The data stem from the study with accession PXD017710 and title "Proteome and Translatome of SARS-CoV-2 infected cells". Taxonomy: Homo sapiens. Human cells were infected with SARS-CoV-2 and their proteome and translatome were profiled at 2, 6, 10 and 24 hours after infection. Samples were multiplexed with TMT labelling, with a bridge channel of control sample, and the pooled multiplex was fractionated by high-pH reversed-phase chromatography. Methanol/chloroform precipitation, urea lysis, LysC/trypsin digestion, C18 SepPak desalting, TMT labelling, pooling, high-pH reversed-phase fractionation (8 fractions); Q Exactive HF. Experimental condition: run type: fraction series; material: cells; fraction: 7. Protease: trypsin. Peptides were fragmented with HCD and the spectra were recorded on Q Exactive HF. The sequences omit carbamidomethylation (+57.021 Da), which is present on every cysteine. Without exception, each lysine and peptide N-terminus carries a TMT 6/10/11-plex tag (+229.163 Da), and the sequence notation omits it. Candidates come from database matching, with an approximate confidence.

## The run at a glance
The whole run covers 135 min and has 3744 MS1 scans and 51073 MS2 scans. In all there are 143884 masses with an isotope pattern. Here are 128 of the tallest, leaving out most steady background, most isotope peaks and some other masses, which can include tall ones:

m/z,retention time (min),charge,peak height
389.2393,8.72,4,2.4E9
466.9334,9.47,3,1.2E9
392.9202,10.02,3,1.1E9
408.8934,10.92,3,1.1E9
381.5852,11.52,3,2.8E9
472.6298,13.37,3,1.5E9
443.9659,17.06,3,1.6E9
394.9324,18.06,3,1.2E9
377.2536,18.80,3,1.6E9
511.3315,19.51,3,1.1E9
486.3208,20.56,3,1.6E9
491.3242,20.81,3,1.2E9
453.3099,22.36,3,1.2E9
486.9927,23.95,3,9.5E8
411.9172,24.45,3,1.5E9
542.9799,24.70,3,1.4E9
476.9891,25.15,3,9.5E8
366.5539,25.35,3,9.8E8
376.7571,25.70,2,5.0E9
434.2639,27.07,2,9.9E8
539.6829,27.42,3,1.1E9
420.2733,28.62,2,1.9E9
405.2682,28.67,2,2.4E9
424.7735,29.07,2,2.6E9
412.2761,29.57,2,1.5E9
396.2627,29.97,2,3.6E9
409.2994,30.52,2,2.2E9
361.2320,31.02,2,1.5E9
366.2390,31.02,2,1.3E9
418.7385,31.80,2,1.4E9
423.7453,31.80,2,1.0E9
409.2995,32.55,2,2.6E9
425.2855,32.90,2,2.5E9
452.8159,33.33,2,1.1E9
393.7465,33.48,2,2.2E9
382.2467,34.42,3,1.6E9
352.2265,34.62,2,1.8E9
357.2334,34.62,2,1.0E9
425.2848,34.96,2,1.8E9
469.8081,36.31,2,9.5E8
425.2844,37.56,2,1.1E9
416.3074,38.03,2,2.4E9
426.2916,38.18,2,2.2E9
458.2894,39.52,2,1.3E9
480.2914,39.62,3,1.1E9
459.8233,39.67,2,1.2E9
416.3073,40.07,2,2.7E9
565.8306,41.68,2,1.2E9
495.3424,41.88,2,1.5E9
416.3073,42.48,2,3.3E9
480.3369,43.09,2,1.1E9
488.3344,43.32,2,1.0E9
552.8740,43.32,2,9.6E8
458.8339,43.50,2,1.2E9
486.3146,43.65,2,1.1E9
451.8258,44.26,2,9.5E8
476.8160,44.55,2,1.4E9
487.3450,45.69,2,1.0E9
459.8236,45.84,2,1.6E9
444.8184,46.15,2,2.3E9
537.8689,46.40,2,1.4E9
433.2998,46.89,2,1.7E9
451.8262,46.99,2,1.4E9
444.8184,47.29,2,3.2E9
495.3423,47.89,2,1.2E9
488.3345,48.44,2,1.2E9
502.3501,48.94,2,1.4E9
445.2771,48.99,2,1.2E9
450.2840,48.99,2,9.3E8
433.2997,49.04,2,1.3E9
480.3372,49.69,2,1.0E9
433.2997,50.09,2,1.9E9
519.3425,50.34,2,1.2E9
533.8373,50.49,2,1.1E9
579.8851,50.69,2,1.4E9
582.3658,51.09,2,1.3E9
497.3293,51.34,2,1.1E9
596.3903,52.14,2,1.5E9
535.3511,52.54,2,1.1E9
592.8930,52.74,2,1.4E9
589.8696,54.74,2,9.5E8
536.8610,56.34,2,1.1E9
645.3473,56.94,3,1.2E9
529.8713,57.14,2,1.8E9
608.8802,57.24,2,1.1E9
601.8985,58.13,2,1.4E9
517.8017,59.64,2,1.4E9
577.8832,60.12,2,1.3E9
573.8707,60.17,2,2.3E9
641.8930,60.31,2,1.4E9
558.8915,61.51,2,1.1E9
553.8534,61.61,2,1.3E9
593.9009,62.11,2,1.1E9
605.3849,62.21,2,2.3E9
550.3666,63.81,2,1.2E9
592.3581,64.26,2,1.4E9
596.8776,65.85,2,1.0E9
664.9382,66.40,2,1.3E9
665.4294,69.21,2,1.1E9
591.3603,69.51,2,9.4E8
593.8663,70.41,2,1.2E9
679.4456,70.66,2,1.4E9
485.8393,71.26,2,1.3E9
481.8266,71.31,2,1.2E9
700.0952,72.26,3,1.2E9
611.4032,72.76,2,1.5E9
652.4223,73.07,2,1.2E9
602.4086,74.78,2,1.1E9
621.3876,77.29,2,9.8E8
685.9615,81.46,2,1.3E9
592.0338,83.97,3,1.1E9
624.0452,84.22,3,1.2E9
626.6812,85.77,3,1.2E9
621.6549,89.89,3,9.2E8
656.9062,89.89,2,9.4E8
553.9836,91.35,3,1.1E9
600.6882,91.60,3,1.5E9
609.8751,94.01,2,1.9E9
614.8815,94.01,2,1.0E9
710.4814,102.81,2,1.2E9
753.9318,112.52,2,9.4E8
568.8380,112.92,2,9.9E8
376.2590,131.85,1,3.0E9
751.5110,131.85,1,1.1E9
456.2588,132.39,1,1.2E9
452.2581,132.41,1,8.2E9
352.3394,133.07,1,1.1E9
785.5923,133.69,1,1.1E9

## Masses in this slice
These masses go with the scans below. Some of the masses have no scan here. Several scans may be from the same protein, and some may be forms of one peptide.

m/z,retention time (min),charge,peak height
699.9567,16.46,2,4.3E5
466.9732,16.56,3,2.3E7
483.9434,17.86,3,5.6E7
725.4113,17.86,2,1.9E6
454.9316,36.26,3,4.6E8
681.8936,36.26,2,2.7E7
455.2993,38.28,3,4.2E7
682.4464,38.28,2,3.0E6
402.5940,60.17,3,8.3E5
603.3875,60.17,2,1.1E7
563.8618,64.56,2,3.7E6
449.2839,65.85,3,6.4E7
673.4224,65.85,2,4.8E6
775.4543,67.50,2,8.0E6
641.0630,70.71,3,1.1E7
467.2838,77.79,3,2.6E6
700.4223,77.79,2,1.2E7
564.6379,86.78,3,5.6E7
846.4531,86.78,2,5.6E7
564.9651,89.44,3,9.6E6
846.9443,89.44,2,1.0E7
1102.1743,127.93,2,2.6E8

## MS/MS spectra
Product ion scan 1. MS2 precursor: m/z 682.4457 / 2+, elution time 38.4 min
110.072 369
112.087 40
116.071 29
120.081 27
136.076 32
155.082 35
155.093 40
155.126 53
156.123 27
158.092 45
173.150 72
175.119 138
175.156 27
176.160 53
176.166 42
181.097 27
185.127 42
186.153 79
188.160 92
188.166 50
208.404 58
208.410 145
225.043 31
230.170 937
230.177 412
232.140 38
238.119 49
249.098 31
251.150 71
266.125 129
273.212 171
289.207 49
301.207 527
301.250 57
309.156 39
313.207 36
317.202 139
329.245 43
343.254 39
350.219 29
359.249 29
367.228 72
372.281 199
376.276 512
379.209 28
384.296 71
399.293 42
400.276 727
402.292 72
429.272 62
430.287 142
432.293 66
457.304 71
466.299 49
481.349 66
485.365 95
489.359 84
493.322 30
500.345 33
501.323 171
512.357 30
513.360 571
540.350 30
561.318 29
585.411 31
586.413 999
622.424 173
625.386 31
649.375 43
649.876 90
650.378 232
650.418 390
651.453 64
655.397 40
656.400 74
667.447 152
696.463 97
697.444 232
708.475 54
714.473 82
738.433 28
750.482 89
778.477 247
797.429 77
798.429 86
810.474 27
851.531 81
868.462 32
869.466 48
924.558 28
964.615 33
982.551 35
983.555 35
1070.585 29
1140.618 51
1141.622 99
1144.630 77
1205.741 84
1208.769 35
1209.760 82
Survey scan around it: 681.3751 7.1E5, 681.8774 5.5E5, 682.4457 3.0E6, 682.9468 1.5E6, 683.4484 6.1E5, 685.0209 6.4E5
What each peak is:
| m/z | ion |
|---|---|
| 376.276 | y1 |
| 489.359 | y2 |
| 586.413 | y3 |
| 714.473 | y4 |
| 851.531 | y5 |
| 964.615 | y6 |
| 301.207 | b1 |
| 400.276 | b2 |
| 513.360 | b3 |
| 650.418 | b4 |
| 778.477 | b5 |
| 359.249 | y1-NH3 |
| 696.463 | y4-H2O |
| 697.444 | y4-NH3 |
| 273.212 | a1 |
| 372.281 | a2 |
| 485.365 | a3 |
| 622.424 | a4 |
| 750.482 | a5 |
| 251.150 | internal LH |
| 266.125 | internal HQ |
| 350.219 | internal VLH |
| 379.209 | internal LHQ |
| 110.072 | H immonium |
| 230.170 | whole tag |
ID: AVLHQPLK (0.99)
Protein: Protein transport protein Sec24D (SEC24D, O94855)

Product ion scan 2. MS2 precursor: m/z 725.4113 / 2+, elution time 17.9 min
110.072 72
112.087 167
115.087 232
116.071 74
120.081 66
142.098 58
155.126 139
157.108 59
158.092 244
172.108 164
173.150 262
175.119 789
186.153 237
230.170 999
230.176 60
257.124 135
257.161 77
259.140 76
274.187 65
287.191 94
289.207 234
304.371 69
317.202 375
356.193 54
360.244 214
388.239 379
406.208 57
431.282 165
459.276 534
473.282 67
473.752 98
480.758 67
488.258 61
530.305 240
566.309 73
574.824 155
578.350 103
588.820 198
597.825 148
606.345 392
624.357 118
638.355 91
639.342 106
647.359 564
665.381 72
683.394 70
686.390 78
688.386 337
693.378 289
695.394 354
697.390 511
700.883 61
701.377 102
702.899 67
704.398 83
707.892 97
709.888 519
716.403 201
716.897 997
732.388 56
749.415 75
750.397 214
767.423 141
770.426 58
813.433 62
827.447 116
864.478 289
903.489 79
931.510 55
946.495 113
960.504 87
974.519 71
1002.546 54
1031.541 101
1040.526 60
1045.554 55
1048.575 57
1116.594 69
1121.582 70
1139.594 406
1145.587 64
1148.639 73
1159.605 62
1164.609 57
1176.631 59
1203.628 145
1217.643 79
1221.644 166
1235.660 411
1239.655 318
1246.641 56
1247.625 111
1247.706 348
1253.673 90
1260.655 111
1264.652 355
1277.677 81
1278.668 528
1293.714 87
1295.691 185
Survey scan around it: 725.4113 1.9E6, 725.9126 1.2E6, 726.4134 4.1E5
What each peak is:
| m/z | ion |
|---|---|
| 175.119 | y1 |
| 274.187 | y2 |
| 473.282 | y4 |
| 530.305 | y5 |
| 317.202 | b1 |
| 388.239 | b2 |
| 459.276 | b3 |
| 606.345 | b4 |
| 693.378 | b5 |
| 750.397 | b6 |
| 1048.575 | b9 |
| 1176.631 | b10 |
| 588.820 | b10++ |
| 638.355 | b11++ |
| 157.108 | y1-H2O |
| 158.092 | y1-NH3 |
| 257.161 | y2-NH3 |
| 683.394 | y6-NH3 |
| 827.447 | y8-NH3 |
| 974.519 | y9-NH3 |
| 1045.554 | y10-NH3 |
| 1116.594 | y11-NH3 |
| 732.388 | b6-H2O |
| 903.489 | b7-NH3 |
| 960.504 | b8-NH3 |
| 480.758 | b8-NH3++ |
| 1031.541 | b9-NH3 |
| 1159.605 | b10-NH3 |
| 289.207 | a1 |
| 360.244 | a2 |
| 431.282 | a3 |
| 578.350 | a4 |
| 665.381 | a5 |
| 1148.639 | a10 |
| 716.403 | parent-H2O++ |
| 716.897 | parent-NH3++ |
| 257.124 | internal GAQ |
| 356.193 | internal GAQV |
| 112.087 | R-NH3 immonium |
| 120.081 | F immonium |
| 230.170 | whole tag |
ID: SAAFSGR[+14.0157]GAQVR (0.90)
Protein: Keratin, type II cytoskeletal 7 (KRT7, P08729) (or a close relative)

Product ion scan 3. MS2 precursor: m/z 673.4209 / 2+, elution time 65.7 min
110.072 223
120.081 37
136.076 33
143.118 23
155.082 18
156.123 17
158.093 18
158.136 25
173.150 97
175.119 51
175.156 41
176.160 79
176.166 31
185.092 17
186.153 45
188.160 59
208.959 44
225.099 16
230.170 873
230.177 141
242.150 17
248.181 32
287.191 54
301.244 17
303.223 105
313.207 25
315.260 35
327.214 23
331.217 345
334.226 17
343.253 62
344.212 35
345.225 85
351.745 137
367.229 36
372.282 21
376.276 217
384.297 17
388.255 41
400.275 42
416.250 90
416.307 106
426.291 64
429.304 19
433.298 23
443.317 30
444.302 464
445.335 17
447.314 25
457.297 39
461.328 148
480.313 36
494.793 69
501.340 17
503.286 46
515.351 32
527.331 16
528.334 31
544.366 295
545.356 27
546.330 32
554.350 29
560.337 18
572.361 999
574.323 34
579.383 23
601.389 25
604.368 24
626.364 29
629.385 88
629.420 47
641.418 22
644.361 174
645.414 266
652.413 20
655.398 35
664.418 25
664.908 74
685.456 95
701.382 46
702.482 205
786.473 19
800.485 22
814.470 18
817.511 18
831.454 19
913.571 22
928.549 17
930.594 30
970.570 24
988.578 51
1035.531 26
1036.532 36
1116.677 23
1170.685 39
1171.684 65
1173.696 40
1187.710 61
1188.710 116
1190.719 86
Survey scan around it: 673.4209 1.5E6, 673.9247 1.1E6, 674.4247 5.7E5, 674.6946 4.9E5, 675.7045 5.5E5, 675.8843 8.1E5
What each peak is:
| m/z | ion |
|---|---|
| 376.276 | y1 |
| 702.482 | y4 |
| 351.745 | y4++ |
| 817.511 | y5 |
| 930.594 | y6 |
| 416.250 | b1 |
| 644.361 | b3 |
| 701.382 | b4 |
| 814.470 | b5 |
| 970.570 | b6 |
| 515.351 | y2-NH3 |
| 685.456 | y4-NH3 |
| 800.485 | y5-NH3 |
| 913.571 | y6-NH3 |
| 388.255 | a1 |
| 501.340 | a2 |
| 786.473 | a5 |
| 664.418 | parent-H2O++ |
| 664.908 | parent-NH3++ |
| 230.170 | whole tag |
ID: WLDGIRK (0.98)
Protein: Cytochrome b-c1 complex subunit 7 (UQCRB, P14927)

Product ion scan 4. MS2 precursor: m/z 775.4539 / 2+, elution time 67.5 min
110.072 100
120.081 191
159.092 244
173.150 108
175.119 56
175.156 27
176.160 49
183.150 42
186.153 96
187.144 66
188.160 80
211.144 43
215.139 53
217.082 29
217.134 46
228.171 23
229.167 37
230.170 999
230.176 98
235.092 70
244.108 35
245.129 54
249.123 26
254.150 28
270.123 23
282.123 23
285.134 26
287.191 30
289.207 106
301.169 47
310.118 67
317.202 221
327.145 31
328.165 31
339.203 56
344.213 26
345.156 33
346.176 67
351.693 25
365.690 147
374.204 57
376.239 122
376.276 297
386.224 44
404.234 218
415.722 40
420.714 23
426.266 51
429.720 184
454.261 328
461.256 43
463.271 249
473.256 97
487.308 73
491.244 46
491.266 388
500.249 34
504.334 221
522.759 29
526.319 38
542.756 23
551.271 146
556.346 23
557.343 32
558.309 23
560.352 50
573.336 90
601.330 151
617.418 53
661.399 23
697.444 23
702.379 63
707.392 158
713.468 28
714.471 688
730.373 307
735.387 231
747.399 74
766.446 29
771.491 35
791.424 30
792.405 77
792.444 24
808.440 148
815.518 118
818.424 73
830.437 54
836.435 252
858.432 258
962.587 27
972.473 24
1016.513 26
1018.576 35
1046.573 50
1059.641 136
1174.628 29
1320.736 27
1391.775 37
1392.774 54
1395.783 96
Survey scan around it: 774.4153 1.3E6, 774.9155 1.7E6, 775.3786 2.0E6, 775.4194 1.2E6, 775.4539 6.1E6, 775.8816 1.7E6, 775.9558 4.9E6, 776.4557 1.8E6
What each peak is:
| m/z | ion |
|---|---|
| 376.276 | y1 |
| 504.334 | y2 |
| 617.418 | y3 |
| 714.471 | y4 |
| 815.518 | y5 |
| 962.587 | y6 |
| 1059.641 | y7 |
| 317.202 | b1 |
| 404.234 | b2 |
| 491.266 | b3 |
| 735.387 | b5 |
| 836.435 | b6 |
| 1046.573 | b8 |
| 1174.628 | b9 |
| 487.308 | y2-NH3 |
| 697.444 | y4-NH3 |
| 386.224 | b2-H2O |
| 473.256 | b3-H2O |
| 818.424 | b6-H2O |
| 289.207 | a1 |
| 376.239 | a2 |
| 463.271 | a3 |
| 707.392 | a5 |
| 808.440 | a6 |
| 1018.576 | a8 |
| 766.446 | parent-H2O++ |
| 328.165 | internal PFT-H2O |
| 339.203 | internal PLQ |
| 346.176 | internal PFT |
| 120.081 | F immonium |
| 230.170 | whole tag |
ID: SSSPFTPLQK (0.99)
Protein: U3 small nucleolar RNA-associated protein 25 homolog (UTP25, Q68CQ4)

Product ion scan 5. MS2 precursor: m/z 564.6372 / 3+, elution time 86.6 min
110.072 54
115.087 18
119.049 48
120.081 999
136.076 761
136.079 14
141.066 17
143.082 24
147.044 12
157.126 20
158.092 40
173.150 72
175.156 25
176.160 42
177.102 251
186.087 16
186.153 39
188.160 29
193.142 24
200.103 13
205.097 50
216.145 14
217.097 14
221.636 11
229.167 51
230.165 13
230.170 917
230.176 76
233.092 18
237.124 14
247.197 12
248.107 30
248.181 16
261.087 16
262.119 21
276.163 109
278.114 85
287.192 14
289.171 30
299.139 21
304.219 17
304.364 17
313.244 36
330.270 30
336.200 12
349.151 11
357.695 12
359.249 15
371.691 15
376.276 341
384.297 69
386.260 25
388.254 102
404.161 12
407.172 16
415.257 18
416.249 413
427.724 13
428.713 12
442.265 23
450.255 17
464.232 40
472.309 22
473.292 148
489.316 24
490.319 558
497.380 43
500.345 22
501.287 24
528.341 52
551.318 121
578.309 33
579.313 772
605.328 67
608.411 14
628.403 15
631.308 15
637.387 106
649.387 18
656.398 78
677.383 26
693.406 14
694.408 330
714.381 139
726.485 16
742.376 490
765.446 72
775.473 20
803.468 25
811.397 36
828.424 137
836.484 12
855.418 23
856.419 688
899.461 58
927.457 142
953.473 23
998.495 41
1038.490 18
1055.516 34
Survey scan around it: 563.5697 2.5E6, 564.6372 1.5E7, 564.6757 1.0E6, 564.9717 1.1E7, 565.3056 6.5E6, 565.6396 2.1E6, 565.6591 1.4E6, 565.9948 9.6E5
What each peak is:
| m/z | ion |
|---|---|
| 376.276 | y1 |
| 490.319 | y2 |
| 637.387 | y3 |
| 694.408 | y4 |
| 765.446 | y5 |
| 836.484 | y6 |
| 416.249 | b1 |
| 579.313 | b2 |
| 742.376 | b3 |
| 856.419 | b4 |
| 927.457 | b5 |
| 998.495 | b6 |
| 1055.516 | b7 |
| 359.249 | y1-NH3 |
| 472.309 | y2-H2O |
| 473.292 | y2-NH3 |
| 677.383 | y4-NH3 |
| 1038.490 | b7-NH3 |
| 388.254 | a1 |
| 551.318 | a2 |
| 714.381 | a3 |
| 828.424 | a4 |
| 899.461 | a5 |
| 115.087 | internal AA-CO |
| 143.082 | internal AA |
| 158.092 | internal NA-CO |
| 177.102 | internal GF-CO |
| 186.087 | internal NA |
| 200.103 | internal AAG |
| 205.097 | internal GF |
| 262.119 | internal FN |
| 278.114 | internal YN |
| 349.151 | internal YNA |
| 120.081 | F immonium |
| 136.076 | Y immonium |
| 230.170 | whole tag |
ID: WYYNAAGFNK (0.99)
Protein: Cytochrome b-c1 complex subunit 7 (UQCRB, P14927)

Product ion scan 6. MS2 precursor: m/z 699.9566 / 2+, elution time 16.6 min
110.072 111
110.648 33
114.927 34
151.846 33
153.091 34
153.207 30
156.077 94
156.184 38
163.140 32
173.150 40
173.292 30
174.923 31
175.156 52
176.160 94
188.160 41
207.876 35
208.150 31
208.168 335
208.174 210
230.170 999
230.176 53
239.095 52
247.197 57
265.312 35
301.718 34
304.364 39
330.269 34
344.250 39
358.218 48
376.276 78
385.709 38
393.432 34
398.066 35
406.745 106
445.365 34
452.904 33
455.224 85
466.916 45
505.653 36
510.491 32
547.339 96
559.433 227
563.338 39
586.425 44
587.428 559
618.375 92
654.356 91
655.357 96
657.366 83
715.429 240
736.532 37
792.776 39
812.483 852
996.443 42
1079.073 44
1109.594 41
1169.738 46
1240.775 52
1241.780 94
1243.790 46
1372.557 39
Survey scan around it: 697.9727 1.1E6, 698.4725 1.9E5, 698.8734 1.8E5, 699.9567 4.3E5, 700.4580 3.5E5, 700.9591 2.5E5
What each peak is:
| m/z | ion |
|---|---|
| 376.276 | y1 |
| 547.339 | y3 |
| 618.375 | y4 |
| 715.429 | y5 |
| 358.218 | y5++ |
| 812.483 | y6 |
| 406.745 | y6++ |
| 587.428 | b1 |
| 559.433 | a1 |
| 230.170 | whole tag |
ID: KPPAGNK (0.90)
Protein: Nucleoporin p58/p45 (NUP58, Q9BVL2)

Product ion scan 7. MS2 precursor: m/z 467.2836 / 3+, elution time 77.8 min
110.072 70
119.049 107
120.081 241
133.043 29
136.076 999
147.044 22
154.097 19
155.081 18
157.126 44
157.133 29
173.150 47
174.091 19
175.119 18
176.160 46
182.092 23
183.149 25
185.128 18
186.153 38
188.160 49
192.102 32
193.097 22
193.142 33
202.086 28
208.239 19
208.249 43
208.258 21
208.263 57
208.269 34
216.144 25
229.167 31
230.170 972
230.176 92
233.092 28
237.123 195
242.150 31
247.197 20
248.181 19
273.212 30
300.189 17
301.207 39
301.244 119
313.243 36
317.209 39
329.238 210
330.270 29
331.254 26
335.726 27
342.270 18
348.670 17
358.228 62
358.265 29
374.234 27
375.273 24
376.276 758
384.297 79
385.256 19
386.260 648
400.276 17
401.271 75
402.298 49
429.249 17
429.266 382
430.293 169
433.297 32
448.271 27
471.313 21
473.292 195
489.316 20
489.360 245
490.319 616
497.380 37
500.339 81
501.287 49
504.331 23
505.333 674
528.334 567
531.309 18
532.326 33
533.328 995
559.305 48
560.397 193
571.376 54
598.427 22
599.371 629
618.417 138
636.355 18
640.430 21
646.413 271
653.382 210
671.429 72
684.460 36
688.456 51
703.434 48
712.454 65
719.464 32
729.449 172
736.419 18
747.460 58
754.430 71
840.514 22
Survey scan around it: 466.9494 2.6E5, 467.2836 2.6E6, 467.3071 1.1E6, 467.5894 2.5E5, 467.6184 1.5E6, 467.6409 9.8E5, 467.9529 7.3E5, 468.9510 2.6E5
What each peak is:
| m/z | ion |
|---|---|
| 376.276 | y1 |
| 490.319 | y2 |
| 653.382 | y3 |
| 754.430 | y4 |
| 329.238 | b1 |
| 386.260 | b2 |
| 533.328 | b3 |
| 646.413 | b4 |
| 747.460 | b5 |
| 473.292 | y2-NH3 |
| 636.355 | y3-NH3 |
| 736.419 | y4-H2O |
| 729.449 | b5-H2O |
| 301.244 | a1 |
| 358.265 | a2 |
| 505.333 | a3 |
| 618.417 | a4 |
| 719.464 | a5 |
| 120.081 | F immonium |
| 136.076 | Y immonium |
| 230.170 | whole tag |
ID: VGFITYNK (0.99)
Protein: Protein transport protein Sec24D (SEC24D, O94855)
Probable co-eluting peptide: AGAVALQALK (3+, m/z 467.31): b2 358.228, b3 429.266, y2 489.360, b4 528.334, y3 560.397, b5 599.371, y4 688.456, b6 712.454, b7 840.514

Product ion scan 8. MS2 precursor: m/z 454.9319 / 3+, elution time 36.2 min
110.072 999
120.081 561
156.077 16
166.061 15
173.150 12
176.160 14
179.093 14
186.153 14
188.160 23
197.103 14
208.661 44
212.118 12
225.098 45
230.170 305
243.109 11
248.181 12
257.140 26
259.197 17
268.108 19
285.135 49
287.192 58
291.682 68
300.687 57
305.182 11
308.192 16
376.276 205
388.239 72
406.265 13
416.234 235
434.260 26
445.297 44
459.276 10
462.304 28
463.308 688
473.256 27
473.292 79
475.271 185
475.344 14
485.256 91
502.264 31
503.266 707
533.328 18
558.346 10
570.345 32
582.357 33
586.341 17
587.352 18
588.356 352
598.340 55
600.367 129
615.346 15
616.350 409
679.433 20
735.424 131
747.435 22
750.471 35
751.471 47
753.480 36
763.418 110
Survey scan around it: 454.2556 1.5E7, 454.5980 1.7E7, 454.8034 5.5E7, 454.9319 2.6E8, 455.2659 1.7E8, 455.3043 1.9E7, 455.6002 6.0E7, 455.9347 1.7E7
What each peak is:
| m/z | ion |
|---|---|
| 376.276 | y1 |
| 463.308 | y2 |
| 600.367 | y3 |
| 300.687 | y3++ |
| 747.435 | y4 |
| 287.192 | b1 |
| 416.234 | b2 |
| 503.266 | b3 |
| 616.350 | b4 |
| 763.418 | b5 |
| 445.297 | y2-H2O |
| 582.357 | y3-H2O |
| 291.682 | y3-H2O++ |
| 485.256 | b3-H2O |
| 598.340 | b4-H2O |
| 259.197 | a1 |
| 388.239 | a2 |
| 475.271 | a3 |
| 588.356 | a4 |
| 735.424 | a5 |
| 197.103 | internal HS-CO |
| 225.098 | internal HS |
| 257.140 | internal FH-CO |
| 285.135 | internal FH |
| 110.072 | H immonium |
| 120.081 | F immonium |
| 230.170 | whole tag |
ID: GESLFHSK (0.99)
Protein: Epithelial cell adhesion molecule (EPCAM, P16422)

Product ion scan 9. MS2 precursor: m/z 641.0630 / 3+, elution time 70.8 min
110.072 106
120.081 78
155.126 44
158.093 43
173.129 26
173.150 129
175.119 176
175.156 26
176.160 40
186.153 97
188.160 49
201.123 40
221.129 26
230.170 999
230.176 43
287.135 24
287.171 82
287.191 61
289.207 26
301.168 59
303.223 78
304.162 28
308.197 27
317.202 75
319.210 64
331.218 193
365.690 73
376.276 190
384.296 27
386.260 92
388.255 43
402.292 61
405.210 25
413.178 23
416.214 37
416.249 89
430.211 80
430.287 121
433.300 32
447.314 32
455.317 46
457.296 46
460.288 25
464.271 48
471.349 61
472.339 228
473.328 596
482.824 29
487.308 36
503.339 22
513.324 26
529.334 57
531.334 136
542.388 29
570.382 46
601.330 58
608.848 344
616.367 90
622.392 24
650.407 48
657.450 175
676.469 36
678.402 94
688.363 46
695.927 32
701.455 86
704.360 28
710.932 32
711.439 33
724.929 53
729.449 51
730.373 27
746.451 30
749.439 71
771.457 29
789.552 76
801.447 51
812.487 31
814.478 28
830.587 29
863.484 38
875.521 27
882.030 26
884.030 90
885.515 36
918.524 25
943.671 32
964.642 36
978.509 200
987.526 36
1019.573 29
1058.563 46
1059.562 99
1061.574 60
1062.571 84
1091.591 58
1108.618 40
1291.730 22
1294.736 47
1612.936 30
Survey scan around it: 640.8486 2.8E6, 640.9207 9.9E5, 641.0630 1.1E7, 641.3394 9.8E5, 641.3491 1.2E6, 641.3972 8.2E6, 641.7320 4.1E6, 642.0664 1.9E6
What each peak is:
| m/z | ion |
|---|---|
| 376.276 | y1 |
| 473.328 | y2 |
| 830.587 | y3 |
| 943.671 | y4 |
| 472.339 | y4++ |
| 622.392 | y7++ |
| 695.927 | y8++ |
| 746.451 | y9++ |
| 331.218 | b1 |
| 430.287 | b2 |
| 531.334 | b3 |
| 678.402 | b4 |
| 749.439 | b5 |
| 863.484 | b6 |
| 978.509 | b7 |
| 1091.591 | b8 |
| 724.929 | b9++ |
| 455.317 | y2-H2O |
| 513.324 | b3-H2O |
| 303.223 | a1 |
| 402.292 | a2 |
| 503.339 | a3 |
| 650.407 | a4 |
| 120.081 | F immonium |
| 230.170 | whole tag |
ID: TVTFANDLKPK (0.99)
Protein: Inhibitor of nuclear factor kappa-B kinase-interacting protein (IKBIP, Q70UQ0)

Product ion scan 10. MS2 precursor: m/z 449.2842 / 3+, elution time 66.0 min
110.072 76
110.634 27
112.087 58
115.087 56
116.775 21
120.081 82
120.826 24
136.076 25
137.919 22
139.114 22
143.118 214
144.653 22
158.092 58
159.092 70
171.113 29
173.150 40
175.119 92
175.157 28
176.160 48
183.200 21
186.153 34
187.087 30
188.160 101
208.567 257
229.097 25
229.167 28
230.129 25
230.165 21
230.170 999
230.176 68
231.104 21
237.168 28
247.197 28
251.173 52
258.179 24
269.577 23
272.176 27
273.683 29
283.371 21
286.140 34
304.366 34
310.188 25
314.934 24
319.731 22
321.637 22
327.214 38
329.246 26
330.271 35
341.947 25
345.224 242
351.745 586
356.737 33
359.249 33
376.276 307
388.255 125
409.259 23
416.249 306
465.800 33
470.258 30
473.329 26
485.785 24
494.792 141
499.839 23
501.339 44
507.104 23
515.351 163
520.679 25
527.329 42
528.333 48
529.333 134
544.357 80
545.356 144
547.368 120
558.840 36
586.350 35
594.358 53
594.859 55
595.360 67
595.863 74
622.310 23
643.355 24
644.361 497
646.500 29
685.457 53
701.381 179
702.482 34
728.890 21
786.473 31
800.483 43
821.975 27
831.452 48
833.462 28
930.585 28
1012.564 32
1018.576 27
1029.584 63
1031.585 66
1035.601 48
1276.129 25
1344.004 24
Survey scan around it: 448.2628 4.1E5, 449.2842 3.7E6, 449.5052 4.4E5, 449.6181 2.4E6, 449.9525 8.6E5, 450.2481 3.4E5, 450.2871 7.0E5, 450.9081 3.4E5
The same neutral mass as scan 3, in a different charge state and at about the same time. The peaks in common include that scan's b1, b3, b4, y1, y4, y4++ and y6.
What each peak is:
| m/z | ion |
|---|---|
| 376.276 | y1 |
| 702.482 | y4 |
| 351.745 | y4++ |
| 409.259 | y5++ |
| 930.585 | y6 |
| 465.800 | y6++ |
| 416.249 | b1 |
| 529.333 | b2 |
| 644.361 | b3 |
| 701.381 | b4 |
| 485.785 | b6++ |
| 359.249 | y1-NH3 |
| 515.351 | y2-NH3 |
| 258.179 | y2-NH3++ |
| 685.457 | y4-NH3 |
| 800.483 | y5-NH3 |
| 388.255 | a1 |
| 501.339 | a2 |
| 286.140 | internal LDG |
| 327.214 | internal GIR |
| 112.087 | R-NH3 immonium |
| 159.092 | W immonium |
| 230.170 | whole tag |
ID: WLDGIRK (0.98)
Protein: Cytochrome b-c1 complex subunit 7 (UQCRB, P14927)

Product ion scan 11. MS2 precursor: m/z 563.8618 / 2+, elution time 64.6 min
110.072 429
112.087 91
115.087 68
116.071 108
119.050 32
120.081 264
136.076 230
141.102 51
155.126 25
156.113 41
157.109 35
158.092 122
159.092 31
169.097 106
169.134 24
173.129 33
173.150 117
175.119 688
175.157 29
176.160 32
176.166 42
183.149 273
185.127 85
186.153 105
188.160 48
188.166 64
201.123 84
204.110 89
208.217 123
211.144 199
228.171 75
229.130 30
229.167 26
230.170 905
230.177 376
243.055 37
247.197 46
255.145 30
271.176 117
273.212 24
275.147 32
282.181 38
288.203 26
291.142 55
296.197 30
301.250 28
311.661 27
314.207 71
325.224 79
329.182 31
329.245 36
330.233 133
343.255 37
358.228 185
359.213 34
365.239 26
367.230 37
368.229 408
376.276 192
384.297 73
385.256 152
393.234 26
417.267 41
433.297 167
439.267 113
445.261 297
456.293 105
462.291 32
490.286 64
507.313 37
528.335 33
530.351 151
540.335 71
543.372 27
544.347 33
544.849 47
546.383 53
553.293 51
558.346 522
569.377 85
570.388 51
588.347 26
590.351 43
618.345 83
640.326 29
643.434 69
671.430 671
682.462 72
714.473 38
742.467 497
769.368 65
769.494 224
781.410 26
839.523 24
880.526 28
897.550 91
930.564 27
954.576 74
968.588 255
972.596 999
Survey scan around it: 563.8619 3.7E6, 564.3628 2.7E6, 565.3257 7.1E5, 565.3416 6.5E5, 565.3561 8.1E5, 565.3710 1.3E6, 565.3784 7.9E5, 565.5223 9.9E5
What each peak is:
| m/z | ion |
|---|---|
| 175.119 | y1 |
| 288.203 | y2 |
| 385.256 | y3 |
| 456.293 | y4 |
| 569.377 | y5 |
| 682.462 | y6 |
| 769.494 | y7 |
| 358.228 | b1 |
| 445.261 | b2 |
| 558.346 | b3 |
| 671.430 | b4 |
| 742.467 | b5 |
| 839.523 | b6 |
| 157.109 | y1-H2O |
| 158.092 | y1-NH3 |
| 271.176 | y2-NH3 |
| 368.229 | y3-NH3 |
| 439.267 | y4-NH3 |
| 540.335 | b3-H2O |
| 330.233 | a1 |
| 417.267 | a2 |
| 530.351 | a3 |
| 643.434 | a4 |
| 714.473 | a5 |
| 282.181 | internal LAP |
| 296.197 | internal SLL-H2O |
| 314.207 | internal SLL |
| 112.087 | R-NH3 immonium |
| 230.170 | whole tag |
ID: QSLLAPLR (0.99)
Protein: Keratin, type II cytoskeletal 7 (KRT7, P08729) (or a close relative)

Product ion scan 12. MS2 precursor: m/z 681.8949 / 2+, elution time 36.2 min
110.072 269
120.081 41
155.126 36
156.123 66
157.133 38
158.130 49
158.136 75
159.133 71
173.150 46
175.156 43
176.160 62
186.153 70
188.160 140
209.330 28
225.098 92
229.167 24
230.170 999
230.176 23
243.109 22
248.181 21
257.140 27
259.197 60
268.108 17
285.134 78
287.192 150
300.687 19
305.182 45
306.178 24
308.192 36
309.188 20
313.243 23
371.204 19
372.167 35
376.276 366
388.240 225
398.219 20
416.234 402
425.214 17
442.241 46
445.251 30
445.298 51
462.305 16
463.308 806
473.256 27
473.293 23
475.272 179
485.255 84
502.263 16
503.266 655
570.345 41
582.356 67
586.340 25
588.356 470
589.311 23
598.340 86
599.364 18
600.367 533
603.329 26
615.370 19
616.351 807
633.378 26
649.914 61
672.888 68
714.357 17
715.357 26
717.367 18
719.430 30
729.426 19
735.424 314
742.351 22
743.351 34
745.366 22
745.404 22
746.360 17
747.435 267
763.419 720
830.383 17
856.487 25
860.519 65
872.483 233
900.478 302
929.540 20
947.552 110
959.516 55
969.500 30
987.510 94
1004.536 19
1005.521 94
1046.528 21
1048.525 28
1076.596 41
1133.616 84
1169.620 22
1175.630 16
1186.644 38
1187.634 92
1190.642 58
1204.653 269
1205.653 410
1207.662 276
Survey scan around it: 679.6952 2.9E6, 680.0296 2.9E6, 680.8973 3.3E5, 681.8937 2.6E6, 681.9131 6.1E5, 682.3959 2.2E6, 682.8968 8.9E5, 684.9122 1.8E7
Same neutral mass as scan 8, in a different charge state and at about the same time. The peaks in common include scan 8's b2, b3, b4, b5, y1, y2, y3 and y4.
What each peak is:
| m/z | ion |
|---|---|
| 376.276 | y1 |
| 463.308 | y2 |
| 600.367 | y3 |
| 747.435 | y4 |
| 860.519 | y5 |
| 947.552 | y6 |
| 1076.596 | y7 |
| 287.192 | b1 |
| 416.234 | b2 |
| 503.266 | b3 |
| 616.351 | b4 |
| 763.419 | b5 |
| 900.478 | b6 |
| 987.510 | b7 |
| 445.298 | y2-H2O |
| 582.356 | y3-H2O |
| 729.426 | y4-H2O |
| 929.540 | y6-H2O |
| 485.255 | b3-H2O |
| 598.340 | b4-H2O |
| 745.404 | b5-H2O |
| 969.500 | b7-H2O |
| 259.197 | a1 |
| 388.240 | a2 |
| 475.272 | a3 |
| 588.356 | a4 |
| 735.424 | a5 |
| 872.483 | a6 |
| 959.516 | a7 |
| 672.888 | parent-H2O++ |
| 225.098 | internal HS |
| 257.140 | internal FH-CO |
| 285.134 | internal FH |
| 372.167 | internal FHS |
| 398.219 | internal LFH |
| 110.072 | H immonium |
| 120.081 | F immonium |
| 230.170 | whole tag |
ID: GESLFHSK (0.99)
Protein: Epithelial cell adhesion molecule (EPCAM, P16422)

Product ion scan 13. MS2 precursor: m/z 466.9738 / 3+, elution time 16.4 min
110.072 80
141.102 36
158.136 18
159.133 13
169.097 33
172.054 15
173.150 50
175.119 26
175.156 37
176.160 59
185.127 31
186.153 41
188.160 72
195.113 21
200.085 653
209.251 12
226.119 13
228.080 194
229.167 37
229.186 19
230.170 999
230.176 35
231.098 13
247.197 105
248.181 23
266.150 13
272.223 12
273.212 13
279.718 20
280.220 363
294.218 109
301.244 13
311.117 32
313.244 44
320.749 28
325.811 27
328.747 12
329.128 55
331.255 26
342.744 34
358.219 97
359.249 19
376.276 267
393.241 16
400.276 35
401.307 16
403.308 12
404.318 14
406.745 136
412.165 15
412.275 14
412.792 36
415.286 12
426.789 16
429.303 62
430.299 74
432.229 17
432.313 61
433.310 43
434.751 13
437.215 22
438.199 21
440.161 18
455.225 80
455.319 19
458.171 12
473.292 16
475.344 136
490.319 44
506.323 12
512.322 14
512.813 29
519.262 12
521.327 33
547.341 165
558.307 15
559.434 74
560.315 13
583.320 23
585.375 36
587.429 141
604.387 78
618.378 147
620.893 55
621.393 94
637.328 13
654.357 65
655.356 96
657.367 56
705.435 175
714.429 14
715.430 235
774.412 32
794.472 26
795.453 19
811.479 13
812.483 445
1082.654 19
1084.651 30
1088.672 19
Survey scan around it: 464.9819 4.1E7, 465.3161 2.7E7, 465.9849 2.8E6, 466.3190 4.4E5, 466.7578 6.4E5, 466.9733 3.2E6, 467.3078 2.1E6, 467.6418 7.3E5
Same neutral mass as scan 6, in a different charge state and at about the same time. Shared peaks include that scan's b1, y1, y3, y4, y5, y5++, y6 and y6++.
What each peak is:
| m/z | ion |
|---|---|
| 376.276 | y1 |
| 490.319 | y2 |
| 547.341 | y3 |
| 618.378 | y4 |
| 715.430 | y5 |
| 358.219 | y5++ |
| 812.483 | y6 |
| 406.745 | y6++ |
| 587.429 | b1 |
| 294.218 | b1++ |
| 342.744 | b2++ |
| 426.789 | b4++ |
| 512.322 | b6++ |
| 359.249 | y1-NH3 |
| 473.292 | y2-NH3 |
| 795.453 | y6-NH3 |
| 559.434 | a1 |
| 226.119 | internal PAG |
| 266.150 | internal PPA |
| 437.215 | internal PPAGN |
| 230.170 | whole tag |
ID: KPPAGNK (0.99)
Protein: Nucleoporin p58/p45 (NUP58, Q9BVL2)

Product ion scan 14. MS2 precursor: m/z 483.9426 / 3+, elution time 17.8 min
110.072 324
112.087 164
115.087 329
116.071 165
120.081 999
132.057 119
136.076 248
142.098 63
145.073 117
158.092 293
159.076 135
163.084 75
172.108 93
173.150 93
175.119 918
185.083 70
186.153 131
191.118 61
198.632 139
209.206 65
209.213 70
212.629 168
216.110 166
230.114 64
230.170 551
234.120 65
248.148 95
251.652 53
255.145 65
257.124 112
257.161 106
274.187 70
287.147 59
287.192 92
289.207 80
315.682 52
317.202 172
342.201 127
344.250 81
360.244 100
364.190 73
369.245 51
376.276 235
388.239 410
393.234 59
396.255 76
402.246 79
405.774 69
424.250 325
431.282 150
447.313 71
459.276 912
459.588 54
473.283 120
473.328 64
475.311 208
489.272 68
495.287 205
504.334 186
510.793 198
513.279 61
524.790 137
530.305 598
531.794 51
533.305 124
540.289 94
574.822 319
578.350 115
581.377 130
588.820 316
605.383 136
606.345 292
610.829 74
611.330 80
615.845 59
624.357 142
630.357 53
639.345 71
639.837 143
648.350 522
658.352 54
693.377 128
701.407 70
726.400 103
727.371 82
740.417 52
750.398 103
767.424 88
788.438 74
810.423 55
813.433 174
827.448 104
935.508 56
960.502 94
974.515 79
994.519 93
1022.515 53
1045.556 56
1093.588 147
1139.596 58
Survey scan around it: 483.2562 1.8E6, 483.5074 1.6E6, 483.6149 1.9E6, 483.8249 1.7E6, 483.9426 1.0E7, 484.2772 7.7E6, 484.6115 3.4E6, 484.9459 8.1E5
The same neutral mass as scan 2, in a different charge state and at about the same time. The peaks in common include scan 2's b4, b5, b6, b10++, y1, y2, y4 and y5.
What each peak is:
| m/z | ion |
|---|---|
| 175.119 | y1 |
| 274.187 | y2 |
| 402.246 | y3 |
| 473.283 | y4 |
| 530.305 | y5 |
| 531.794 | y10++ |
| 317.202 | b1 |
| 388.239 | b2 |
| 459.276 | b3 |
| 606.345 | b4 |
| 693.377 | b5 |
| 750.398 | b6 |
| 489.272 | b8++ |
| 524.790 | b9++ |
| 588.820 | b10++ |
| 158.092 | y1-NH3 |
| 257.161 | y2-NH3 |
| 513.279 | y5-NH3 |
| 342.201 | y6-NH3++ |
| 740.417 | y7-NH3 |
| 827.448 | y8-NH3 |
| 974.515 | y9-NH3 |
| 1045.556 | y10-NH3 |
| 960.502 | b8-NH3 |
| 289.207 | a1 |
| 360.244 | a2 |
| 431.282 | a3 |
| 578.350 | a4 |
| 257.124 | internal GAQ |
| 112.087 | R-NH3 immonium |
| 120.081 | F immonium |
| 230.170 | whole tag |
ID: SAAFSGR[+14.0157]GAQVR (0.90)
Protein: Keratin, type II cytoskeletal 7 (KRT7, P08729) (or a close relative)

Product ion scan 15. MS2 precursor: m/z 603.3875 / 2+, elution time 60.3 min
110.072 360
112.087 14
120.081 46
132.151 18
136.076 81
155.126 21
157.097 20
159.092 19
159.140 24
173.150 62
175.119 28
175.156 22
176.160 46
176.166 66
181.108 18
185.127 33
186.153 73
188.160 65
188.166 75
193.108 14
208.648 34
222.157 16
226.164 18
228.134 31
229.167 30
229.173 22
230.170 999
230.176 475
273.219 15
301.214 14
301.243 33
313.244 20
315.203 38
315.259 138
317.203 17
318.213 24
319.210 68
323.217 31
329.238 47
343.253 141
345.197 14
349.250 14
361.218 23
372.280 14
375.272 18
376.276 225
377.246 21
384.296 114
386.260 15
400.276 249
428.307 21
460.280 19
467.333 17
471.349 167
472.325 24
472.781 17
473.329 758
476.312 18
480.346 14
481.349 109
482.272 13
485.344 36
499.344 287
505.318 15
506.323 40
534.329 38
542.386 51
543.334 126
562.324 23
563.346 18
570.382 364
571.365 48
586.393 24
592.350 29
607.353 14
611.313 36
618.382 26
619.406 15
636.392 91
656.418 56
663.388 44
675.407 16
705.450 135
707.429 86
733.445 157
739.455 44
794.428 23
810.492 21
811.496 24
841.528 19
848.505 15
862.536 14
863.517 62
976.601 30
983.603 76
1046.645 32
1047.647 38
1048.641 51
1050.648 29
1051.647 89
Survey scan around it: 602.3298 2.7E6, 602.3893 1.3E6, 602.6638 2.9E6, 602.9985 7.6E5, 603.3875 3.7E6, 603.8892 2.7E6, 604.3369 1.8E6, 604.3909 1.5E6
What each peak is:
| m/z | ion |
|---|---|
| 376.276 | y1 |
| 473.329 | y2 |
| 636.392 | y3 |
| 707.429 | y4 |
| 863.517 | y6 |
| 343.253 | b1 |
| 400.276 | b2 |
| 499.344 | b3 |
| 570.382 | b4 |
| 733.445 | b5 |
| 618.382 | y3-H2O |
| 315.259 | a1 |
| 372.280 | a2 |
| 471.349 | a3 |
| 542.386 | a4 |
| 705.450 | a5 |
| 228.134 | internal GVA |
| 136.076 | Y immonium |
| 230.170 | whole tag |
ID: LGVAYPK (0.99)
Protein: UDP-N-acetylhexosamine pyrophosphorylase (UAP1, Q16222)

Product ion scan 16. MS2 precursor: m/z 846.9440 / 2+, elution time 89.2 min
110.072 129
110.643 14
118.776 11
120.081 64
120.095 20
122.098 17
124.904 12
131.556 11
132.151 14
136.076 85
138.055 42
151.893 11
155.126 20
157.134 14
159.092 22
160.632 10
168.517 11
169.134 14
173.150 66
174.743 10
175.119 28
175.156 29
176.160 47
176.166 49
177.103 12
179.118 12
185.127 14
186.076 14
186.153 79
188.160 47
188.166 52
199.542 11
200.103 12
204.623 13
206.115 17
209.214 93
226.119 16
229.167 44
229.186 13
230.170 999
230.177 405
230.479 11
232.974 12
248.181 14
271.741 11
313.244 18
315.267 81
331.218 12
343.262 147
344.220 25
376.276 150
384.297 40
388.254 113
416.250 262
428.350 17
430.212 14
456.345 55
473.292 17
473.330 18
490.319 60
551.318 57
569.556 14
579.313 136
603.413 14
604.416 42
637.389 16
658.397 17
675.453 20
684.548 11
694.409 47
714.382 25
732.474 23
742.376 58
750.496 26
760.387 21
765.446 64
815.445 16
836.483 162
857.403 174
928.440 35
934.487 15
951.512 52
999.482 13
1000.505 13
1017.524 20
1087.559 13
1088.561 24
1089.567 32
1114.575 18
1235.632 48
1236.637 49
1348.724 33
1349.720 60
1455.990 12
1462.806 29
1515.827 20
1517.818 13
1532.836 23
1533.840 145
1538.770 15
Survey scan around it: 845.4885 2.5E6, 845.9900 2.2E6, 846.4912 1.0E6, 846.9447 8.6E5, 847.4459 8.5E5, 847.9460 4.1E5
Compared with scan 5, the neutral mass is about 0.98 Da heavier. Recurring here: that scan's b2, b3, y1, y2, y3, y4, y5 and y6. Shifted by that mass: that scan's b4 to 857.403, b5 to 928.440, b6 to 999.482.
What each peak is:
| m/z | ion |
|---|---|
| 376.276 | y1 |
| 490.319 | y2 |
| 637.389 | y3 |
| 694.409 | y4 |
| 765.446 | y5 |
| 836.483 | y6 |
| 951.512 | y7 |
| 1114.575 | y8 |
| 416.250 | b1 |
| 579.313 | b2 |
| 742.376 | b3 |
| 857.403 | b4 |
| 928.440 | b5 |
| 999.482 | b6 |
| 473.292 | y2-NH3 |
| 934.487 | y7-NH3 |
| 388.254 | a1 |
| 551.318 | a2 |
| 714.382 | a3 |
| 200.103 | internal AAG |
| 120.081 | F immonium |
| 136.076 | Y immonium |
| 159.092 | W immonium |
| 230.170 | whole tag |
ID: WYYN[+0.9840]AAGFNK (0.99)
Protein: Cytochrome b-c1 complex subunit 7 (UQCRB, P14927)

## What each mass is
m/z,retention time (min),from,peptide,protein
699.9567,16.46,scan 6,KPPAGNK,NUP58
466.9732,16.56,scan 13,KPPAGNK,NUP58
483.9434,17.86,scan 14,SAAFSGR[+14.0157]GAQVR,KRT7 (or a close relative)
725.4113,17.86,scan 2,SAAFSGR[+14.0157]GAQVR,KRT7 (or a close relative)
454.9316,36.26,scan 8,GESLFHSK,EPCAM
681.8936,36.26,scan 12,GESLFHSK,EPCAM
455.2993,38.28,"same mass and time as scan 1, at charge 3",AVLHQPLK,SEC24D
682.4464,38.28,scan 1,AVLHQPLK,SEC24D
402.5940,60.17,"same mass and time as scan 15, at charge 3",LGVAYPK,UAP1
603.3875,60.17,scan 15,LGVAYPK,UAP1
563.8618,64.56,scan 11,QSLLAPLR,KRT7 (or a close relative)
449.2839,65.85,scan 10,WLDGIRK,UQCRB
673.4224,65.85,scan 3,WLDGIRK,UQCRB
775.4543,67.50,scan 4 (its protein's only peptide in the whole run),SSSPFTPLQK,UTP25 (rests on one peptide)
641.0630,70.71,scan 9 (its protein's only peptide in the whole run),TVTFANDLKPK,IKBIP (rests on one peptide)
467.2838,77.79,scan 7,VGFITYNK,SEC24D
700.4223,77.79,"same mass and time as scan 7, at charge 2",VGFITYNK,SEC24D
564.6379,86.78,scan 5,WYYNAAGFNK,UQCRB
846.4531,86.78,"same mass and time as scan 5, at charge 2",WYYNAAGFNK,UQCRB
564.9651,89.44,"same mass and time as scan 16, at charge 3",WYYN[+0.9840]AAGFNK,UQCRB
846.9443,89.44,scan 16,WYYN[+0.9840]AAGFNK,UQCRB
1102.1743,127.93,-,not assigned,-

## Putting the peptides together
- Scans 1 and 7: 2 peptides of Protein transport protein Sec24D (SEC24D, O94855). These scans cover residues 485-492 and 796-803 of its 1032 residues.
- Scans 2, 11 and 14: 2 peptides of Keratin, type II cytoskeletal 7 (KRT7, P08729). These scans cover residues 14-25 and 70-77 of its 469 residues.
- Scans 3, 5, 10 and 16: 2 peptides of Cytochrome b-c1 complex subunit 7 (UQCRB, P14927). These scans cover residues 13-29 of its 111 residues.